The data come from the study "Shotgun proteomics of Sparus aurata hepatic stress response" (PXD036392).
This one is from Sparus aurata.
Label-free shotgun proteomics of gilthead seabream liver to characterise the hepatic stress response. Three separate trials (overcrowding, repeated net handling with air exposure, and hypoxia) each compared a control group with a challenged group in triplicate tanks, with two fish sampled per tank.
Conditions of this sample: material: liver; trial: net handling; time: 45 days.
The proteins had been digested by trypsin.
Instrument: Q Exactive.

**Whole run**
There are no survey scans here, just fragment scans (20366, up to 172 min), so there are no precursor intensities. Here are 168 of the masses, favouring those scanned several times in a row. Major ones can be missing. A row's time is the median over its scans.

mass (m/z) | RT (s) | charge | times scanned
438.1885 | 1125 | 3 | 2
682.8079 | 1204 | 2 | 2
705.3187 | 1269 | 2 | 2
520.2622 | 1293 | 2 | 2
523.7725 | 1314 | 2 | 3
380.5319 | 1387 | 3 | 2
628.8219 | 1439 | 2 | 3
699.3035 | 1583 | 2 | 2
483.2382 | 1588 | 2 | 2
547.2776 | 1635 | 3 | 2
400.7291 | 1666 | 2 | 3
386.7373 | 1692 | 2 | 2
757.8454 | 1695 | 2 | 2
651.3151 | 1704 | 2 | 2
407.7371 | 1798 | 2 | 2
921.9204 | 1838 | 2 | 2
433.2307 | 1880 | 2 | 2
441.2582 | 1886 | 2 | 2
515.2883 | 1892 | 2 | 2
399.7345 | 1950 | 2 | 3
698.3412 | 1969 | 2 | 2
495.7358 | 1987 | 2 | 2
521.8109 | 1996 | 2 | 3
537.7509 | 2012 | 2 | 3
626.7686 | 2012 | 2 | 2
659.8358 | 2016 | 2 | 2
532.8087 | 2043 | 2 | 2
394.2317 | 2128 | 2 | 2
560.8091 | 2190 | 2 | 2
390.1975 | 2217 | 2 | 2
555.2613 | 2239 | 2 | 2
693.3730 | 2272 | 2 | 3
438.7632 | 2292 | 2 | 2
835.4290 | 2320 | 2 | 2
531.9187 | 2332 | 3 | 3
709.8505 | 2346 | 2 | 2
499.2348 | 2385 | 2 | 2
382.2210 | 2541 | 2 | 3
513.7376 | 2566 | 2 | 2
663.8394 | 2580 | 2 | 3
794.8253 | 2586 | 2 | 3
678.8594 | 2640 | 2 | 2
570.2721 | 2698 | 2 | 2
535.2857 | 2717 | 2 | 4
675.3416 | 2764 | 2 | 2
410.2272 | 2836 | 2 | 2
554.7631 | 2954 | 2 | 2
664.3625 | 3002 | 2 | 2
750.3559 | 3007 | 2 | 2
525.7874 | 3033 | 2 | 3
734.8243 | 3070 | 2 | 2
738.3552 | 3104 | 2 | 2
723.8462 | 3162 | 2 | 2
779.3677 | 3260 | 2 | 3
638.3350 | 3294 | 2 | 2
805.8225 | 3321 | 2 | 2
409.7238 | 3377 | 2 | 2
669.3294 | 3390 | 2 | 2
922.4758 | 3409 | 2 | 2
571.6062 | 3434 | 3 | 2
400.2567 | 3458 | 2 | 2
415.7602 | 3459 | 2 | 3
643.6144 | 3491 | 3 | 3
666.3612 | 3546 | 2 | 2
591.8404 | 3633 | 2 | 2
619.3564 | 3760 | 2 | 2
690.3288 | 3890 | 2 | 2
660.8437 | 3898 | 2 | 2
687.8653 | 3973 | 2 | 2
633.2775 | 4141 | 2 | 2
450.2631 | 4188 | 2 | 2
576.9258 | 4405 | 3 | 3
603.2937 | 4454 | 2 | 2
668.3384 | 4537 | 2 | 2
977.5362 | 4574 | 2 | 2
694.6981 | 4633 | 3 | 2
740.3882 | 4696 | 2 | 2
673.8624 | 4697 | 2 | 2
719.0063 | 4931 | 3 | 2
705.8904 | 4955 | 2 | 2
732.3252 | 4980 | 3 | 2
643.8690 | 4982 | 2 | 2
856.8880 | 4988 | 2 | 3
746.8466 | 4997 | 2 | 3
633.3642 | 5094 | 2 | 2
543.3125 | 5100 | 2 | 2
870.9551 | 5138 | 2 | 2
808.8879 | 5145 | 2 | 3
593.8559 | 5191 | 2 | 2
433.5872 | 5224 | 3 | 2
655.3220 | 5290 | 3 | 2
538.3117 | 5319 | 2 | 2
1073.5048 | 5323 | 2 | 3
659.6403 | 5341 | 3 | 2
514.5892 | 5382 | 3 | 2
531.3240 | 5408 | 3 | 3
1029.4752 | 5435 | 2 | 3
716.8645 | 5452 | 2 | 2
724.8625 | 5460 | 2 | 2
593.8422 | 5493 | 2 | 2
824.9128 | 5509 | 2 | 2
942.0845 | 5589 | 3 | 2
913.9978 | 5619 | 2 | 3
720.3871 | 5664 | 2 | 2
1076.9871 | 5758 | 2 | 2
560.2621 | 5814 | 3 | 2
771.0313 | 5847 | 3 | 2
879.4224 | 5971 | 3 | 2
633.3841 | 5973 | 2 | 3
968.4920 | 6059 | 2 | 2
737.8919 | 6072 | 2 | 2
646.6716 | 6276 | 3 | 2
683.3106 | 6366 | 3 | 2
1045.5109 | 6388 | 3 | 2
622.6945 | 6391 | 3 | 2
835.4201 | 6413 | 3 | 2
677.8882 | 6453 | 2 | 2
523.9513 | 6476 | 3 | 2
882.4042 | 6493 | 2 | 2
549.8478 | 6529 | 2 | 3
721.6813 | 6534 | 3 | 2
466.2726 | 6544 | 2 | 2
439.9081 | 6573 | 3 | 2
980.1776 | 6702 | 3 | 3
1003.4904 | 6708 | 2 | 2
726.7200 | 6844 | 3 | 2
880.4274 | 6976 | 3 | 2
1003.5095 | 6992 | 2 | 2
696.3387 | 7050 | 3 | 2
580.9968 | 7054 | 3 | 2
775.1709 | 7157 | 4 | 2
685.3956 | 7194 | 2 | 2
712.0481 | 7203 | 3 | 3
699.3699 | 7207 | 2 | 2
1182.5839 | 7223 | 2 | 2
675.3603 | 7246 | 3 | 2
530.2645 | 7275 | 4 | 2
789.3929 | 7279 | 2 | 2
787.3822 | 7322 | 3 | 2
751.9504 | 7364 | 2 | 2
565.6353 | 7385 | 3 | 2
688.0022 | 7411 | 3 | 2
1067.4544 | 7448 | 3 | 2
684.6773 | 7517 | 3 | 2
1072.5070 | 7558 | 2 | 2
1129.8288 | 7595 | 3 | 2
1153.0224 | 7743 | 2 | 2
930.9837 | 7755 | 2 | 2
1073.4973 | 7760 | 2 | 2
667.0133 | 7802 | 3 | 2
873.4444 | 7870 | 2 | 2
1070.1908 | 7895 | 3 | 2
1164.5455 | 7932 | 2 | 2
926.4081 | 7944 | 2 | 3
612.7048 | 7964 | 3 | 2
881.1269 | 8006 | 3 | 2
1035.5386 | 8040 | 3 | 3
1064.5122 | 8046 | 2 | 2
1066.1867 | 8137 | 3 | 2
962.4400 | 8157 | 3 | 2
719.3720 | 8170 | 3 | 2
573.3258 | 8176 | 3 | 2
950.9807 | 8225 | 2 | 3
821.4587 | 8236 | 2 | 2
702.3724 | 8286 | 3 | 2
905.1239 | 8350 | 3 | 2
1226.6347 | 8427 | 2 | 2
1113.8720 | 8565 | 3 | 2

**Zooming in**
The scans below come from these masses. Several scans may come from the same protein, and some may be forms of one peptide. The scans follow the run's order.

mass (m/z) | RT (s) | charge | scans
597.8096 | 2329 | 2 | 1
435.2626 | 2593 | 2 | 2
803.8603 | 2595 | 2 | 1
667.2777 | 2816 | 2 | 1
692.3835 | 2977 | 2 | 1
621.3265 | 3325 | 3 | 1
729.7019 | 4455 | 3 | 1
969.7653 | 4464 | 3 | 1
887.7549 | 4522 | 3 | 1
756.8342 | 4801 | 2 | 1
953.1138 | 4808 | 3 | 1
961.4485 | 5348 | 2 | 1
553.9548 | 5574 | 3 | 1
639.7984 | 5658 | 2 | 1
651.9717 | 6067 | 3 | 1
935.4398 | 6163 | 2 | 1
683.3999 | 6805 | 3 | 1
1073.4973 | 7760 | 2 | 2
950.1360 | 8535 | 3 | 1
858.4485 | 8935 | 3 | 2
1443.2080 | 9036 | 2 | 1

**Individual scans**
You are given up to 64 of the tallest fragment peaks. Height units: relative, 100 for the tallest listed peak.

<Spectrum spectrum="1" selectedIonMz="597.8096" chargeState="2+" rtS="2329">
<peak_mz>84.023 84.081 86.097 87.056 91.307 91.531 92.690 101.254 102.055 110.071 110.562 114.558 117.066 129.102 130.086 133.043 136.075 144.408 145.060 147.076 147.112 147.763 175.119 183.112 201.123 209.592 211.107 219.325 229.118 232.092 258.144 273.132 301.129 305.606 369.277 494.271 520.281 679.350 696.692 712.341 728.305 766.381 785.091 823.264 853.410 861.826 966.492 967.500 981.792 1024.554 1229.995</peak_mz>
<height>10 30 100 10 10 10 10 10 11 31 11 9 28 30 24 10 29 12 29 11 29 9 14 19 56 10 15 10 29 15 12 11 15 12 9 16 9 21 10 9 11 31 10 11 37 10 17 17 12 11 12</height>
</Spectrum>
Best match: EVLSSGQGYVR (almost certain)
Marked peaks:
86.097	Imm-L/I
102.055	a1
117.066	int SG-CO
136.075	Imm-Y
145.060	int SG
175.119	y1
201.123	a2
211.107	b2-H2O
229.118	b2
232.092	int SSG
494.271	y4
679.350	y6
766.381	y7
853.410	y8
966.492	y9
967.500	y9 13C

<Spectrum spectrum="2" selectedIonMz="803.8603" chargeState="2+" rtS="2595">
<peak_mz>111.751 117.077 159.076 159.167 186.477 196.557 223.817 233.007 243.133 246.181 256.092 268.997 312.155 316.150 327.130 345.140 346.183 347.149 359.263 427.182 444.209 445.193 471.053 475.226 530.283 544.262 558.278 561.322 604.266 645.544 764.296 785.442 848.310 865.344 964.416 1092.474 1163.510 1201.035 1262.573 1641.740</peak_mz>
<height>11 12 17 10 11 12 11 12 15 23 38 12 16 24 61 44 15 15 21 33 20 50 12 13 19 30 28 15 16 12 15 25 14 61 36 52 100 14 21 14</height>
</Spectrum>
Best match: DASAVAQVTC(cam)EENGR (almost certain)
Marked peaks:
159.076	a2
256.092	b3-H2O
327.130	b4-H2O
345.140	b4
346.183	y3
444.209	b5
475.226	y4
604.266	y5
764.296	y6
865.344	y7
964.416	y8
1092.474	y9
1163.510	y10
1262.573	y11

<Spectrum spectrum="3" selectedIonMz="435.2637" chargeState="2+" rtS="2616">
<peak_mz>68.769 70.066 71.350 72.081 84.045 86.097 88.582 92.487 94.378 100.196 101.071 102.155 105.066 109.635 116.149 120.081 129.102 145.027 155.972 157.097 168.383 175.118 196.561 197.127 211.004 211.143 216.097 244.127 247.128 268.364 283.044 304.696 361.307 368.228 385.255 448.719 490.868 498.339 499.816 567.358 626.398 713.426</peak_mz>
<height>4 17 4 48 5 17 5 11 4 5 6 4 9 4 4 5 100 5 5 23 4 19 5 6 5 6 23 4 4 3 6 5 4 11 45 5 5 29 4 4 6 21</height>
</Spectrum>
Best match: GVSQLPLR (almost certain)
Marked peaks:
70.066	Imm-P
72.081	Imm-V
84.045	Imm-Q-NH3
86.097	Imm-L/I
101.071	Imm-Q
129.102	a2
157.097	b2
175.118	y1
211.143	int LP
216.097	int SQ
244.127	b3
368.228	y3-NH3
385.255	y3
498.339	y4
626.398	y5
713.426	y6

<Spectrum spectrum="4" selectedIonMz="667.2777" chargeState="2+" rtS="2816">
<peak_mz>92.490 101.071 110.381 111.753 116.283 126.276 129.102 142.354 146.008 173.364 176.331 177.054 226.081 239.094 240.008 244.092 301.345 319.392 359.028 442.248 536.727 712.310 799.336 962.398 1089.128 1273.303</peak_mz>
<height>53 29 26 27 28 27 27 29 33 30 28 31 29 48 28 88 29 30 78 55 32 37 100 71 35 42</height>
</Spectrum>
Best match: DQQYSFC(cam)TER (highly likely)
Marked peaks:
101.071	Imm-Q
226.081	b2-H2O
244.092	b2
536.727	y8-H2O++
712.310	y5
799.336	y6
962.398	y7

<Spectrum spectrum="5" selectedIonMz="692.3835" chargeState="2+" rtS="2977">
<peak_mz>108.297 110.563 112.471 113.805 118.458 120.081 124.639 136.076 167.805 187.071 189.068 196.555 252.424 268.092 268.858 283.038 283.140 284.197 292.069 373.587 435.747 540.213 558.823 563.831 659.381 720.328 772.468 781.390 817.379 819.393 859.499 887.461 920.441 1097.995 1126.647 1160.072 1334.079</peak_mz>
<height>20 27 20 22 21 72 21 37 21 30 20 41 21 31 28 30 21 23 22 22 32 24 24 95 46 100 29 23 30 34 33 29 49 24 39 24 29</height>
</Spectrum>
Best match: GEAPGLSIGEVAKR (highly likely)
Marked peaks:
187.071	b2
563.831	y11++
659.381	y6
772.468	y7
859.499	y8
1126.647	y11

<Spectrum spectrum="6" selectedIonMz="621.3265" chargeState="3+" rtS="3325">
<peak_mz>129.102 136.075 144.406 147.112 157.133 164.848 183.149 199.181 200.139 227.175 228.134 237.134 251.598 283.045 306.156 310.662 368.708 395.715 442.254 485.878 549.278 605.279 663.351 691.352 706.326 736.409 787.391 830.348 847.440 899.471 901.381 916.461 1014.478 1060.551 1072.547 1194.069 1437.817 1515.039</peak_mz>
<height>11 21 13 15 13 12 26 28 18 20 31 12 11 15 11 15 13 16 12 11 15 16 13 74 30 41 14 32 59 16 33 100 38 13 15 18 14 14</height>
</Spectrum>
Best match: HVSPAGAAVGVPLTEEEAK (almost certain)
Marked peaks:
129.102	y1-H2O
147.112	y1
200.139	y2-H2O
228.134	int AVG
237.134	b2
306.156	b3-H2O
310.662	b7++
395.715	b9++
549.278	b6
605.279	y5
691.352	b8
706.326	y6
847.440	b10
916.461	y8
1072.547	y10

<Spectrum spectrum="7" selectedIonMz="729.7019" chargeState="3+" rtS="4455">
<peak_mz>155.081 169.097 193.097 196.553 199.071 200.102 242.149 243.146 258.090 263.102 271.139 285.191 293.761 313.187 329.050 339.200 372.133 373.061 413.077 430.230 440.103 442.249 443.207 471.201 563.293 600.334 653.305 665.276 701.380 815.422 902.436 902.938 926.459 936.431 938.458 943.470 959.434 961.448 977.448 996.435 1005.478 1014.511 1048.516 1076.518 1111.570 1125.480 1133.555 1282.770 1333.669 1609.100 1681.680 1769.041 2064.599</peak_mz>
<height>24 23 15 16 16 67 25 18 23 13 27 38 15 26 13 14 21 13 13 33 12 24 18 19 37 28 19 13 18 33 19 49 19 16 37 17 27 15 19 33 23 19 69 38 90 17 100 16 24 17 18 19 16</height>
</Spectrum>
Best match: no peptide assigned

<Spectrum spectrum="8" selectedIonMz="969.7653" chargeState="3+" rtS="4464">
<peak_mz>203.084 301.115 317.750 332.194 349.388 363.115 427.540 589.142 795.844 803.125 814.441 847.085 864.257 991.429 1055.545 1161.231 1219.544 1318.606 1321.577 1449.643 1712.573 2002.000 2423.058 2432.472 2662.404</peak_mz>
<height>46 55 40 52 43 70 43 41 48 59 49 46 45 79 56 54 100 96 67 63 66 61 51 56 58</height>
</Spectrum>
Best match: MAC(cam)VDASTKDELHMVEVEGQDTEGQK (highly likely)
Marked peaks:
203.084	b2
301.115	int GQD
332.194	y3
363.115	b3
991.429	y9
1219.544	y11
1318.606	y12
1321.577	b12
1449.643	y13

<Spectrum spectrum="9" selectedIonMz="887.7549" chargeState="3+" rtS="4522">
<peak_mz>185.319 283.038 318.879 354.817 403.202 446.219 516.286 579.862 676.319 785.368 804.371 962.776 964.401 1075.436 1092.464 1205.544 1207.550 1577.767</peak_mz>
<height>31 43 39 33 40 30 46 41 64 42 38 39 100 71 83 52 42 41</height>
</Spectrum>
Best match: IGDTWTKPDASGQVLQC(cam)QC(cam)LGNGR (highly likely)
Marked peaks:
403.202	y4
516.286	y5
676.319	y6
785.368	b7-NH3
804.371	y7
964.401	y8
1075.436	y9-NH3
1092.464	y9
1205.544	y10

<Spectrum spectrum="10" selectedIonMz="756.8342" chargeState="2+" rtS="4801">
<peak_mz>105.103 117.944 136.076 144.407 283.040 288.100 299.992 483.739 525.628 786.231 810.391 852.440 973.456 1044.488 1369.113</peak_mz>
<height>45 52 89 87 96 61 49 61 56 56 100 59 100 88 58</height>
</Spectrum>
Best match: MSSYAYFVQTC(cam)R (highly likely)
Marked peaks:
136.076	Imm-Y
288.100	b3-H2O
810.391	y6
973.456	y7
1044.488	y8

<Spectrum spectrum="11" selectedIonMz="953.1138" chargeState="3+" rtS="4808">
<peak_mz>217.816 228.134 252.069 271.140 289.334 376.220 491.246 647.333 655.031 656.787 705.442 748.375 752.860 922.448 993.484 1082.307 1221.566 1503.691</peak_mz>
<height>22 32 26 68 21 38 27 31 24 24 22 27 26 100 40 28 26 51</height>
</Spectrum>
Best match: GVNIGGAGSYVYDTPANNNASSTGVDSAAK (highly likely)
Marked peaks:
228.134	int NI
271.140	b3
376.220	y4
491.246	y5
647.333	y7
748.375	y8
922.448	y10
993.484	y11
1221.566	y13
1503.691	y16

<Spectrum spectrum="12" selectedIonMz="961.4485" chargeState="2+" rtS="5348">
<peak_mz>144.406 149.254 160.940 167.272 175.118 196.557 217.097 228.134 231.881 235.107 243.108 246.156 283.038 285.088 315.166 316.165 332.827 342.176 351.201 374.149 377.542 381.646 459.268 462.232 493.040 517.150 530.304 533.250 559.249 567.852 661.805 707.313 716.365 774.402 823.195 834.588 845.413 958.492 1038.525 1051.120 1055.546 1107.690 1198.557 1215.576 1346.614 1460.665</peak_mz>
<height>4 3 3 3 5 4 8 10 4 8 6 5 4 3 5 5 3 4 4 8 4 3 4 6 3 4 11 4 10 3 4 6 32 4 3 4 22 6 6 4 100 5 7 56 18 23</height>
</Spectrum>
Best match: FSVQNMC(cam)PIEGEANVAR (almost certain)
Marked peaks:
175.118	y1
217.097	b2-H2O
228.134	int VQ
235.107	b2
243.108	int QN
246.156	y2
315.166	int SVQ
316.165	b3-H2O
342.176	int VQN
374.149	int QNM
459.268	y4
462.232	b4
530.304	y5
559.249	b5-NH3
707.313	b6
716.365	y7
845.413	y8
958.492	y9
1038.525	y10-NH3
1055.546	y10
1198.557	y11-NH3
1215.576	y11
1346.614	y12
1460.665	y13

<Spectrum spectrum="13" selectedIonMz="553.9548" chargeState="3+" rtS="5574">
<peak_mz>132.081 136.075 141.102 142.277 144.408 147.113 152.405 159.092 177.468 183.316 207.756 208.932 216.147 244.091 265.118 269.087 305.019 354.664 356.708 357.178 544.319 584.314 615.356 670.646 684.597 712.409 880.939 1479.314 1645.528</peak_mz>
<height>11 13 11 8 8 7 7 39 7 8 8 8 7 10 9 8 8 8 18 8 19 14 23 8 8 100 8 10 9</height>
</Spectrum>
Best match: EYWENLLPASGRPK (highly likely)
Marked peaks:
136.075	Imm-Y
147.113	y1
159.092	Imm-W
244.091	int EN
265.118	a2
356.708	y7++
357.178	int ENL
544.319	y5
615.356	y6
712.409	y7

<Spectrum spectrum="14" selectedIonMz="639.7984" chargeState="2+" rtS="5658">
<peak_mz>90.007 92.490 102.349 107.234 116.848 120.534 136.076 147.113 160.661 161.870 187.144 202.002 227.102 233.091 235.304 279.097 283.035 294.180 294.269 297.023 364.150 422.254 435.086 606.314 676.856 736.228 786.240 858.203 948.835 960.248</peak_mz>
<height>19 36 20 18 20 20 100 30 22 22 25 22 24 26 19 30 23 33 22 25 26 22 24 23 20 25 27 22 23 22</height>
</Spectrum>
Best match: no reliable match

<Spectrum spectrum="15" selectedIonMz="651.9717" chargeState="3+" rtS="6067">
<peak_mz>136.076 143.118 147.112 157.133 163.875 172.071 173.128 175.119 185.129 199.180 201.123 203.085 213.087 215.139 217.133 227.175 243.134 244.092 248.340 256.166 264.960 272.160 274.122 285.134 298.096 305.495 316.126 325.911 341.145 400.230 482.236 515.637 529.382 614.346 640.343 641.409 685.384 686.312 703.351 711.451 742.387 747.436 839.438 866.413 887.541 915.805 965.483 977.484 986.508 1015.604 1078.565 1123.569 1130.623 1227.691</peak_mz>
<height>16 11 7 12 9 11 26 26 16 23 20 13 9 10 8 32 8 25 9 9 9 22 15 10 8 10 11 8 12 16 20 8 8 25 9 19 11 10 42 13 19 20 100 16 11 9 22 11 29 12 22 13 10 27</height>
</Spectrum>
Best match: GGNSNGALC(cam)HFPFLYSGR (highly likely)
Marked peaks:
136.076	Imm-Y
175.119	y1
316.126	b4
482.236	y4
742.387	y6
839.438	y7
986.508	y8
1123.569	y9

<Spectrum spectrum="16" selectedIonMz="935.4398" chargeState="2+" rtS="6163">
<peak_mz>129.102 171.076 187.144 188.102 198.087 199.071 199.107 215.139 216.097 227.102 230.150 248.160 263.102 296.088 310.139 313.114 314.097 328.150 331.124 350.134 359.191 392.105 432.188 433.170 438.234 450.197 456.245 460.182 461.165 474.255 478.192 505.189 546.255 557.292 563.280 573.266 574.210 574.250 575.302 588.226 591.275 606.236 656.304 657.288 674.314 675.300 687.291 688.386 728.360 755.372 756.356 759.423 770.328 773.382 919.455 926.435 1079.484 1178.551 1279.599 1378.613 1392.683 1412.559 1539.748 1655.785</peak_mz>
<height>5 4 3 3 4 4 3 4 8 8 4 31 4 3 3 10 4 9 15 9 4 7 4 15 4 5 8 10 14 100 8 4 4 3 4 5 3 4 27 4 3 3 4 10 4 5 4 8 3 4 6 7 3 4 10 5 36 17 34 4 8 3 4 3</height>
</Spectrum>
Best match: QSDFLTVC(cam)C(cam)ALTPETK (almost certain)
Marked peaks:
129.102	y1-H2O
187.144	int LT-CO
188.102	a2
198.087	b2-H2O
199.071	b2-NH3
199.107	int TP
215.139	int LT
216.097	b2
227.102	int PE
230.150	y2-H2O
248.160	y2
263.102	int DF
310.139	int TPE-H2O
313.114	b3-H2O
314.097	b3-NH3
328.150	int TPE
331.124	b3
350.134	int SDF
359.191	y3-H2O
392.105	int C(cam)C(cam)A
450.197	a4
456.245	y4-H2O
460.182	b4-H2O
461.165	b4-NH3
474.255	y4
478.192	b4
505.189	int C(cam)C(cam)AL
557.292	y5-H2O
563.280	a5
573.266	b5-H2O
574.250	b5-NH3
575.302	y5
591.275	b5
674.314	b6-H2O
675.300	b6-NH3
688.386	y6
759.423	y7
773.382	b7-H2O
919.455	y8
926.435	prec-H2O++
1079.484	y9
1178.551	y10
1279.599	y11
1378.613	b12-H2O
1392.683	y12
1539.748	y13

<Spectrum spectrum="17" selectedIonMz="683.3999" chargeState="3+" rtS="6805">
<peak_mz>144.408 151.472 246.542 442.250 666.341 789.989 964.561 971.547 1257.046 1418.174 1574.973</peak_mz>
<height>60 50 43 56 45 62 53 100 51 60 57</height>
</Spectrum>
Best match: LRDPLQLQLPVQQLTASK (about even)
Marked peaks:
964.561	b8
971.547	y9

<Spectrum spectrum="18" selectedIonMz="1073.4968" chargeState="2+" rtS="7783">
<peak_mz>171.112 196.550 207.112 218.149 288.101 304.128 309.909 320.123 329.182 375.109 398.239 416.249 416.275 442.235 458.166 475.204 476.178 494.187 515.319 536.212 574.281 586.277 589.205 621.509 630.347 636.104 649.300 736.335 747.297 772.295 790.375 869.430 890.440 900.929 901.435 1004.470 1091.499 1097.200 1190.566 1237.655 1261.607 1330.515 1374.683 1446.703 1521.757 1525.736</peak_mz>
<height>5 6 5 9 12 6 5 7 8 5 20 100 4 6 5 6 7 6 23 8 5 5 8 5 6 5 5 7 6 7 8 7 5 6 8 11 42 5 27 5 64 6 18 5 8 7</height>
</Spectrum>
Best match: MSSFGDFIAVSDVC(cam)DVPTAK (almost certain)
Marked peaks:
171.112	int AV
218.149	y2
288.101	b3-H2O
320.123	int FGD
398.239	y4-H2O
416.249	y4
515.319	y5
630.347	y6
772.295	b7
790.375	y7
1004.470	y9
1091.499	y10
1190.566	y11
1261.607	y12
1374.683	y13
1521.757	y14

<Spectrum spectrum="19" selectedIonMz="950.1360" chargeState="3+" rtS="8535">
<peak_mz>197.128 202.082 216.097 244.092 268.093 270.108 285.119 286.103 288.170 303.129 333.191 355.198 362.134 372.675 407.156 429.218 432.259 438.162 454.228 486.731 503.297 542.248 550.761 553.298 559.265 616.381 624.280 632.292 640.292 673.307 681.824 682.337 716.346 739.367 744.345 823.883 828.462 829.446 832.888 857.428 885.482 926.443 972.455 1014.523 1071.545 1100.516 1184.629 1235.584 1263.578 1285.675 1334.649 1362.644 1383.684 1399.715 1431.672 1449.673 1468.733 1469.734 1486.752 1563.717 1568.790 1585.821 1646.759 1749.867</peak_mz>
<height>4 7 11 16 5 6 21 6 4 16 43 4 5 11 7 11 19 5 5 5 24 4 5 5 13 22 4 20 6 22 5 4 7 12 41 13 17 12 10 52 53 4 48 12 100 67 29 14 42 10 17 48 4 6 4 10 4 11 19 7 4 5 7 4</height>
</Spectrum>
Best match: RAEMANAIDQYVSNTIGEGPDLAVWK (almost certain)
Marked peaks:
202.082	int SN
216.097	int NT
244.092	int DQ
270.108	int GPD
285.119	int SNT-H2O
303.129	int SNT
333.191	y2
372.675	b7++
407.156	int DQY
429.218	b8++
432.259	y3
486.731	b9++
503.297	y4
550.761	b10++
559.265	b5
616.381	y5
632.292	b11++
673.307	b6
681.824	b12++
716.346	a7
744.345	b7
823.883	b15-H2O++
828.462	y7
832.888	b15++
857.428	b8
885.482	y8
972.455	b9
1014.523	y9
1071.545	y10
1100.516	b10
1184.629	y11
1235.584	a11
1263.578	b11
1285.675	y12
1334.649	a12
1362.644	b12
1399.715	y13
1431.672	b13-H2O
1449.673	b13
1468.733	y14-H2O
1469.734	y14-NH3
1486.752	y14
1563.717	b14
1568.790	y15-NH3
1585.821	y15
1646.759	b15-H2O

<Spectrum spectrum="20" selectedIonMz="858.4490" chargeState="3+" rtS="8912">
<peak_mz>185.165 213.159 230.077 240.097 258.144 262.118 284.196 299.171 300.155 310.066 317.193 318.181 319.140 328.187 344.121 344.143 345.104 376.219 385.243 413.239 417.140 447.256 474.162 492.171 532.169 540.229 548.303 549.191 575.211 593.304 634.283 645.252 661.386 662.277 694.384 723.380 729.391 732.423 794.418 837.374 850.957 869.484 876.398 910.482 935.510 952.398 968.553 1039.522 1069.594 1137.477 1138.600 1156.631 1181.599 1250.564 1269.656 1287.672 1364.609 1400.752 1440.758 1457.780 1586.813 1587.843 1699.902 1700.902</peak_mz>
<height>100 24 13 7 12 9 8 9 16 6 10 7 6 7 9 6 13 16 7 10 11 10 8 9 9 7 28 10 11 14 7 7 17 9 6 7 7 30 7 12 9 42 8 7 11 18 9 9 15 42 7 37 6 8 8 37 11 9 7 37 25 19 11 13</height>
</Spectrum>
Best match: VIN(deam)DNFGIIEGLMSTVHAITATQK (highly likely); VINDN(deam)FGIIEGLMSTVHAITATQK (less likely)
These differ only in where the modification sits.
Marked peaks for the first candidate:
185.165	a2
213.159	b2
230.077	int DN
258.144	y2-NH3
262.118	int NF
284.196	int GII
300.155	int IEG
318.181	int FGI
319.140	int NFG
328.187	b3
344.143	int IN(deam)D
345.104	int N(deam)DN
376.219	y3
413.239	int GIIE
447.256	y4
492.171	int N(deam)DNF
540.229	b5-NH3
548.303	y5
661.386	y6
729.391	y14++
732.423	y7
869.484	y8
935.510	y18++
968.553	y9
1069.594	y10
1156.631	y11
1287.672	y12
1400.752	y13
1440.758	y14-NH3
1457.780	y14
1586.813	y15
1699.902	y16
1700.902	y16 13C

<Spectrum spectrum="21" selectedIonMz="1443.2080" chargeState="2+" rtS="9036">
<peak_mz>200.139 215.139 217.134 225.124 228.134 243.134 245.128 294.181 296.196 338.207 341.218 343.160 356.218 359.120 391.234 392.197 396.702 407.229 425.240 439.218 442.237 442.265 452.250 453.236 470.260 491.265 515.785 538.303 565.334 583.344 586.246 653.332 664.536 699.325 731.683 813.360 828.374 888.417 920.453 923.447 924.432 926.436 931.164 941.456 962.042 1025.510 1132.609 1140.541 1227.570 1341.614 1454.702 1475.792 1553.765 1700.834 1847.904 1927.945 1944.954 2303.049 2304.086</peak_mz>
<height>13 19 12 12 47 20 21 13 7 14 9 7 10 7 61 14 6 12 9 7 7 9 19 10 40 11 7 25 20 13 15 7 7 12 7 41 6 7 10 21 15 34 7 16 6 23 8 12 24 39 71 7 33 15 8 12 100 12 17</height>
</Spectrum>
Best match: ELLNIDNEPFFVLNSDVIC(cam)DFPFK (almost certain)
Marked peaks:
200.139	int LN-CO
215.139	a2
217.134	int PF-CO
225.124	b2-H2O
228.134	int LN
243.134	b2
245.128	int PF
294.181	y2
338.207	b3-H2O
341.218	int LLN
343.160	int NID
356.218	b3
359.120	int DNE
391.234	y3
392.197	int PFF
442.265	a4
452.250	b4-H2O
453.236	b4-NH3
470.260	b4
491.265	int PFFV
538.303	y4
565.334	b5-H2O
583.344	b5
653.332	y5
813.360	y6
923.447	b8-H2O
924.432	b8-NH3
926.436	y7
941.456	b8
1025.510	y8
1140.541	y9
1227.570	y10
1341.614	y11
1454.702	y12
1553.765	y13
1700.834	y14
1847.904	y15
1927.945	y16-NH3
1944.954	y16
2303.049	y19

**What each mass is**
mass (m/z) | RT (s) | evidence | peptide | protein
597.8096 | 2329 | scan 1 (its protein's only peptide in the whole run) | EVLSSGQGYVR | Protein LYRIC (A0A671TYT4) (rests on one peptide)
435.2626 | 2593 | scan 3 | GVSQLPLR | ATIC
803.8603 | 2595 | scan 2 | DASAVAQVTC(cam)EENGR | FN1
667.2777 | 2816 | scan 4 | DQQYSFC(cam)TER | FN1
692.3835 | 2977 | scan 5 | GEAPGLSIGEVAKR | High mobility group-T protein-like (A0A671YGC2)
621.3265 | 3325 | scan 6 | HVSPAGAAVGVPLTEEEAK | ATIC
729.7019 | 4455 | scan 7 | unknown | -
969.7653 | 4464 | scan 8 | MAC(cam)VDASTKDELHMVEVEGQDTEGQK | npm1a
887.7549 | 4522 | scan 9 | IGDTWTKPDASGQVLQC(cam)QC(cam)LGNGR | FN1
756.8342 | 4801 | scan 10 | MSSYAYFVQTC(cam)R | High mobility group-T protein-like (A0A671YGC2)
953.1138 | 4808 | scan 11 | GVNIGGAGSYVYDTPANNNASSTGVDSAAK | CRIP2
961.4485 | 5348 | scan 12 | FSVQNMC(cam)PIEGEANVAR | AIMP2
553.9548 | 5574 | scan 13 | EYWENLLPASGRPK | Betaine--homocysteine S-methyltransferase 1-like (A0A671UZA2)
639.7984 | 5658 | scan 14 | unknown | -
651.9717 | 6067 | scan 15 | GGNSNGALC(cam)HFPFLYSGR | FN1
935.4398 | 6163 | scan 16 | QSDFLTVC(cam)C(cam)ALTPETK | grhprb
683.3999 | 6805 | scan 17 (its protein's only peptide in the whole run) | LRDPLQLQLPVQQLTASK (uncertain) | MCU, if the peptide is right (rests on one peptide)
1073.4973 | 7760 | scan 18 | MSSFGDFIAVSDVC(cam)DVPTAK | ATIC
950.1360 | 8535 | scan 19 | RAEMANAIDQYVSNTIGEGPDLAVWK | ATIC
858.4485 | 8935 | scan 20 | VIN(deam)DNFGIIEGLMSTVHAITATQK (site uncertain) | GAPDH
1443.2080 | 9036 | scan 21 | ELLNIDNEPFFVLNSDVIC(cam)DFPFK | GMPPB

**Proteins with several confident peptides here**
- Scans 2, 4, 9 and 15: 4 peptides of Fibronectin (FN1, A0A671XPU4). These scans cover residues 42-56, 240-263, 385-394 and 402-419 of its 2413 residues.
- Scans 3, 6, 18 and 19: 4 peptides of Bifunctional purine biosynthesis protein ATIC (ATIC, A0A671WYC6). These scans cover residues 200-207, 267-285, 312-331 and 483-508 of its 591 residues.
- Scans 5 and 10: 2 peptides of High mobility group-T protein-like (LOC115594324, A0A671YGC2). These scans cover residues 12-23 and 114-127 of its 206 residues.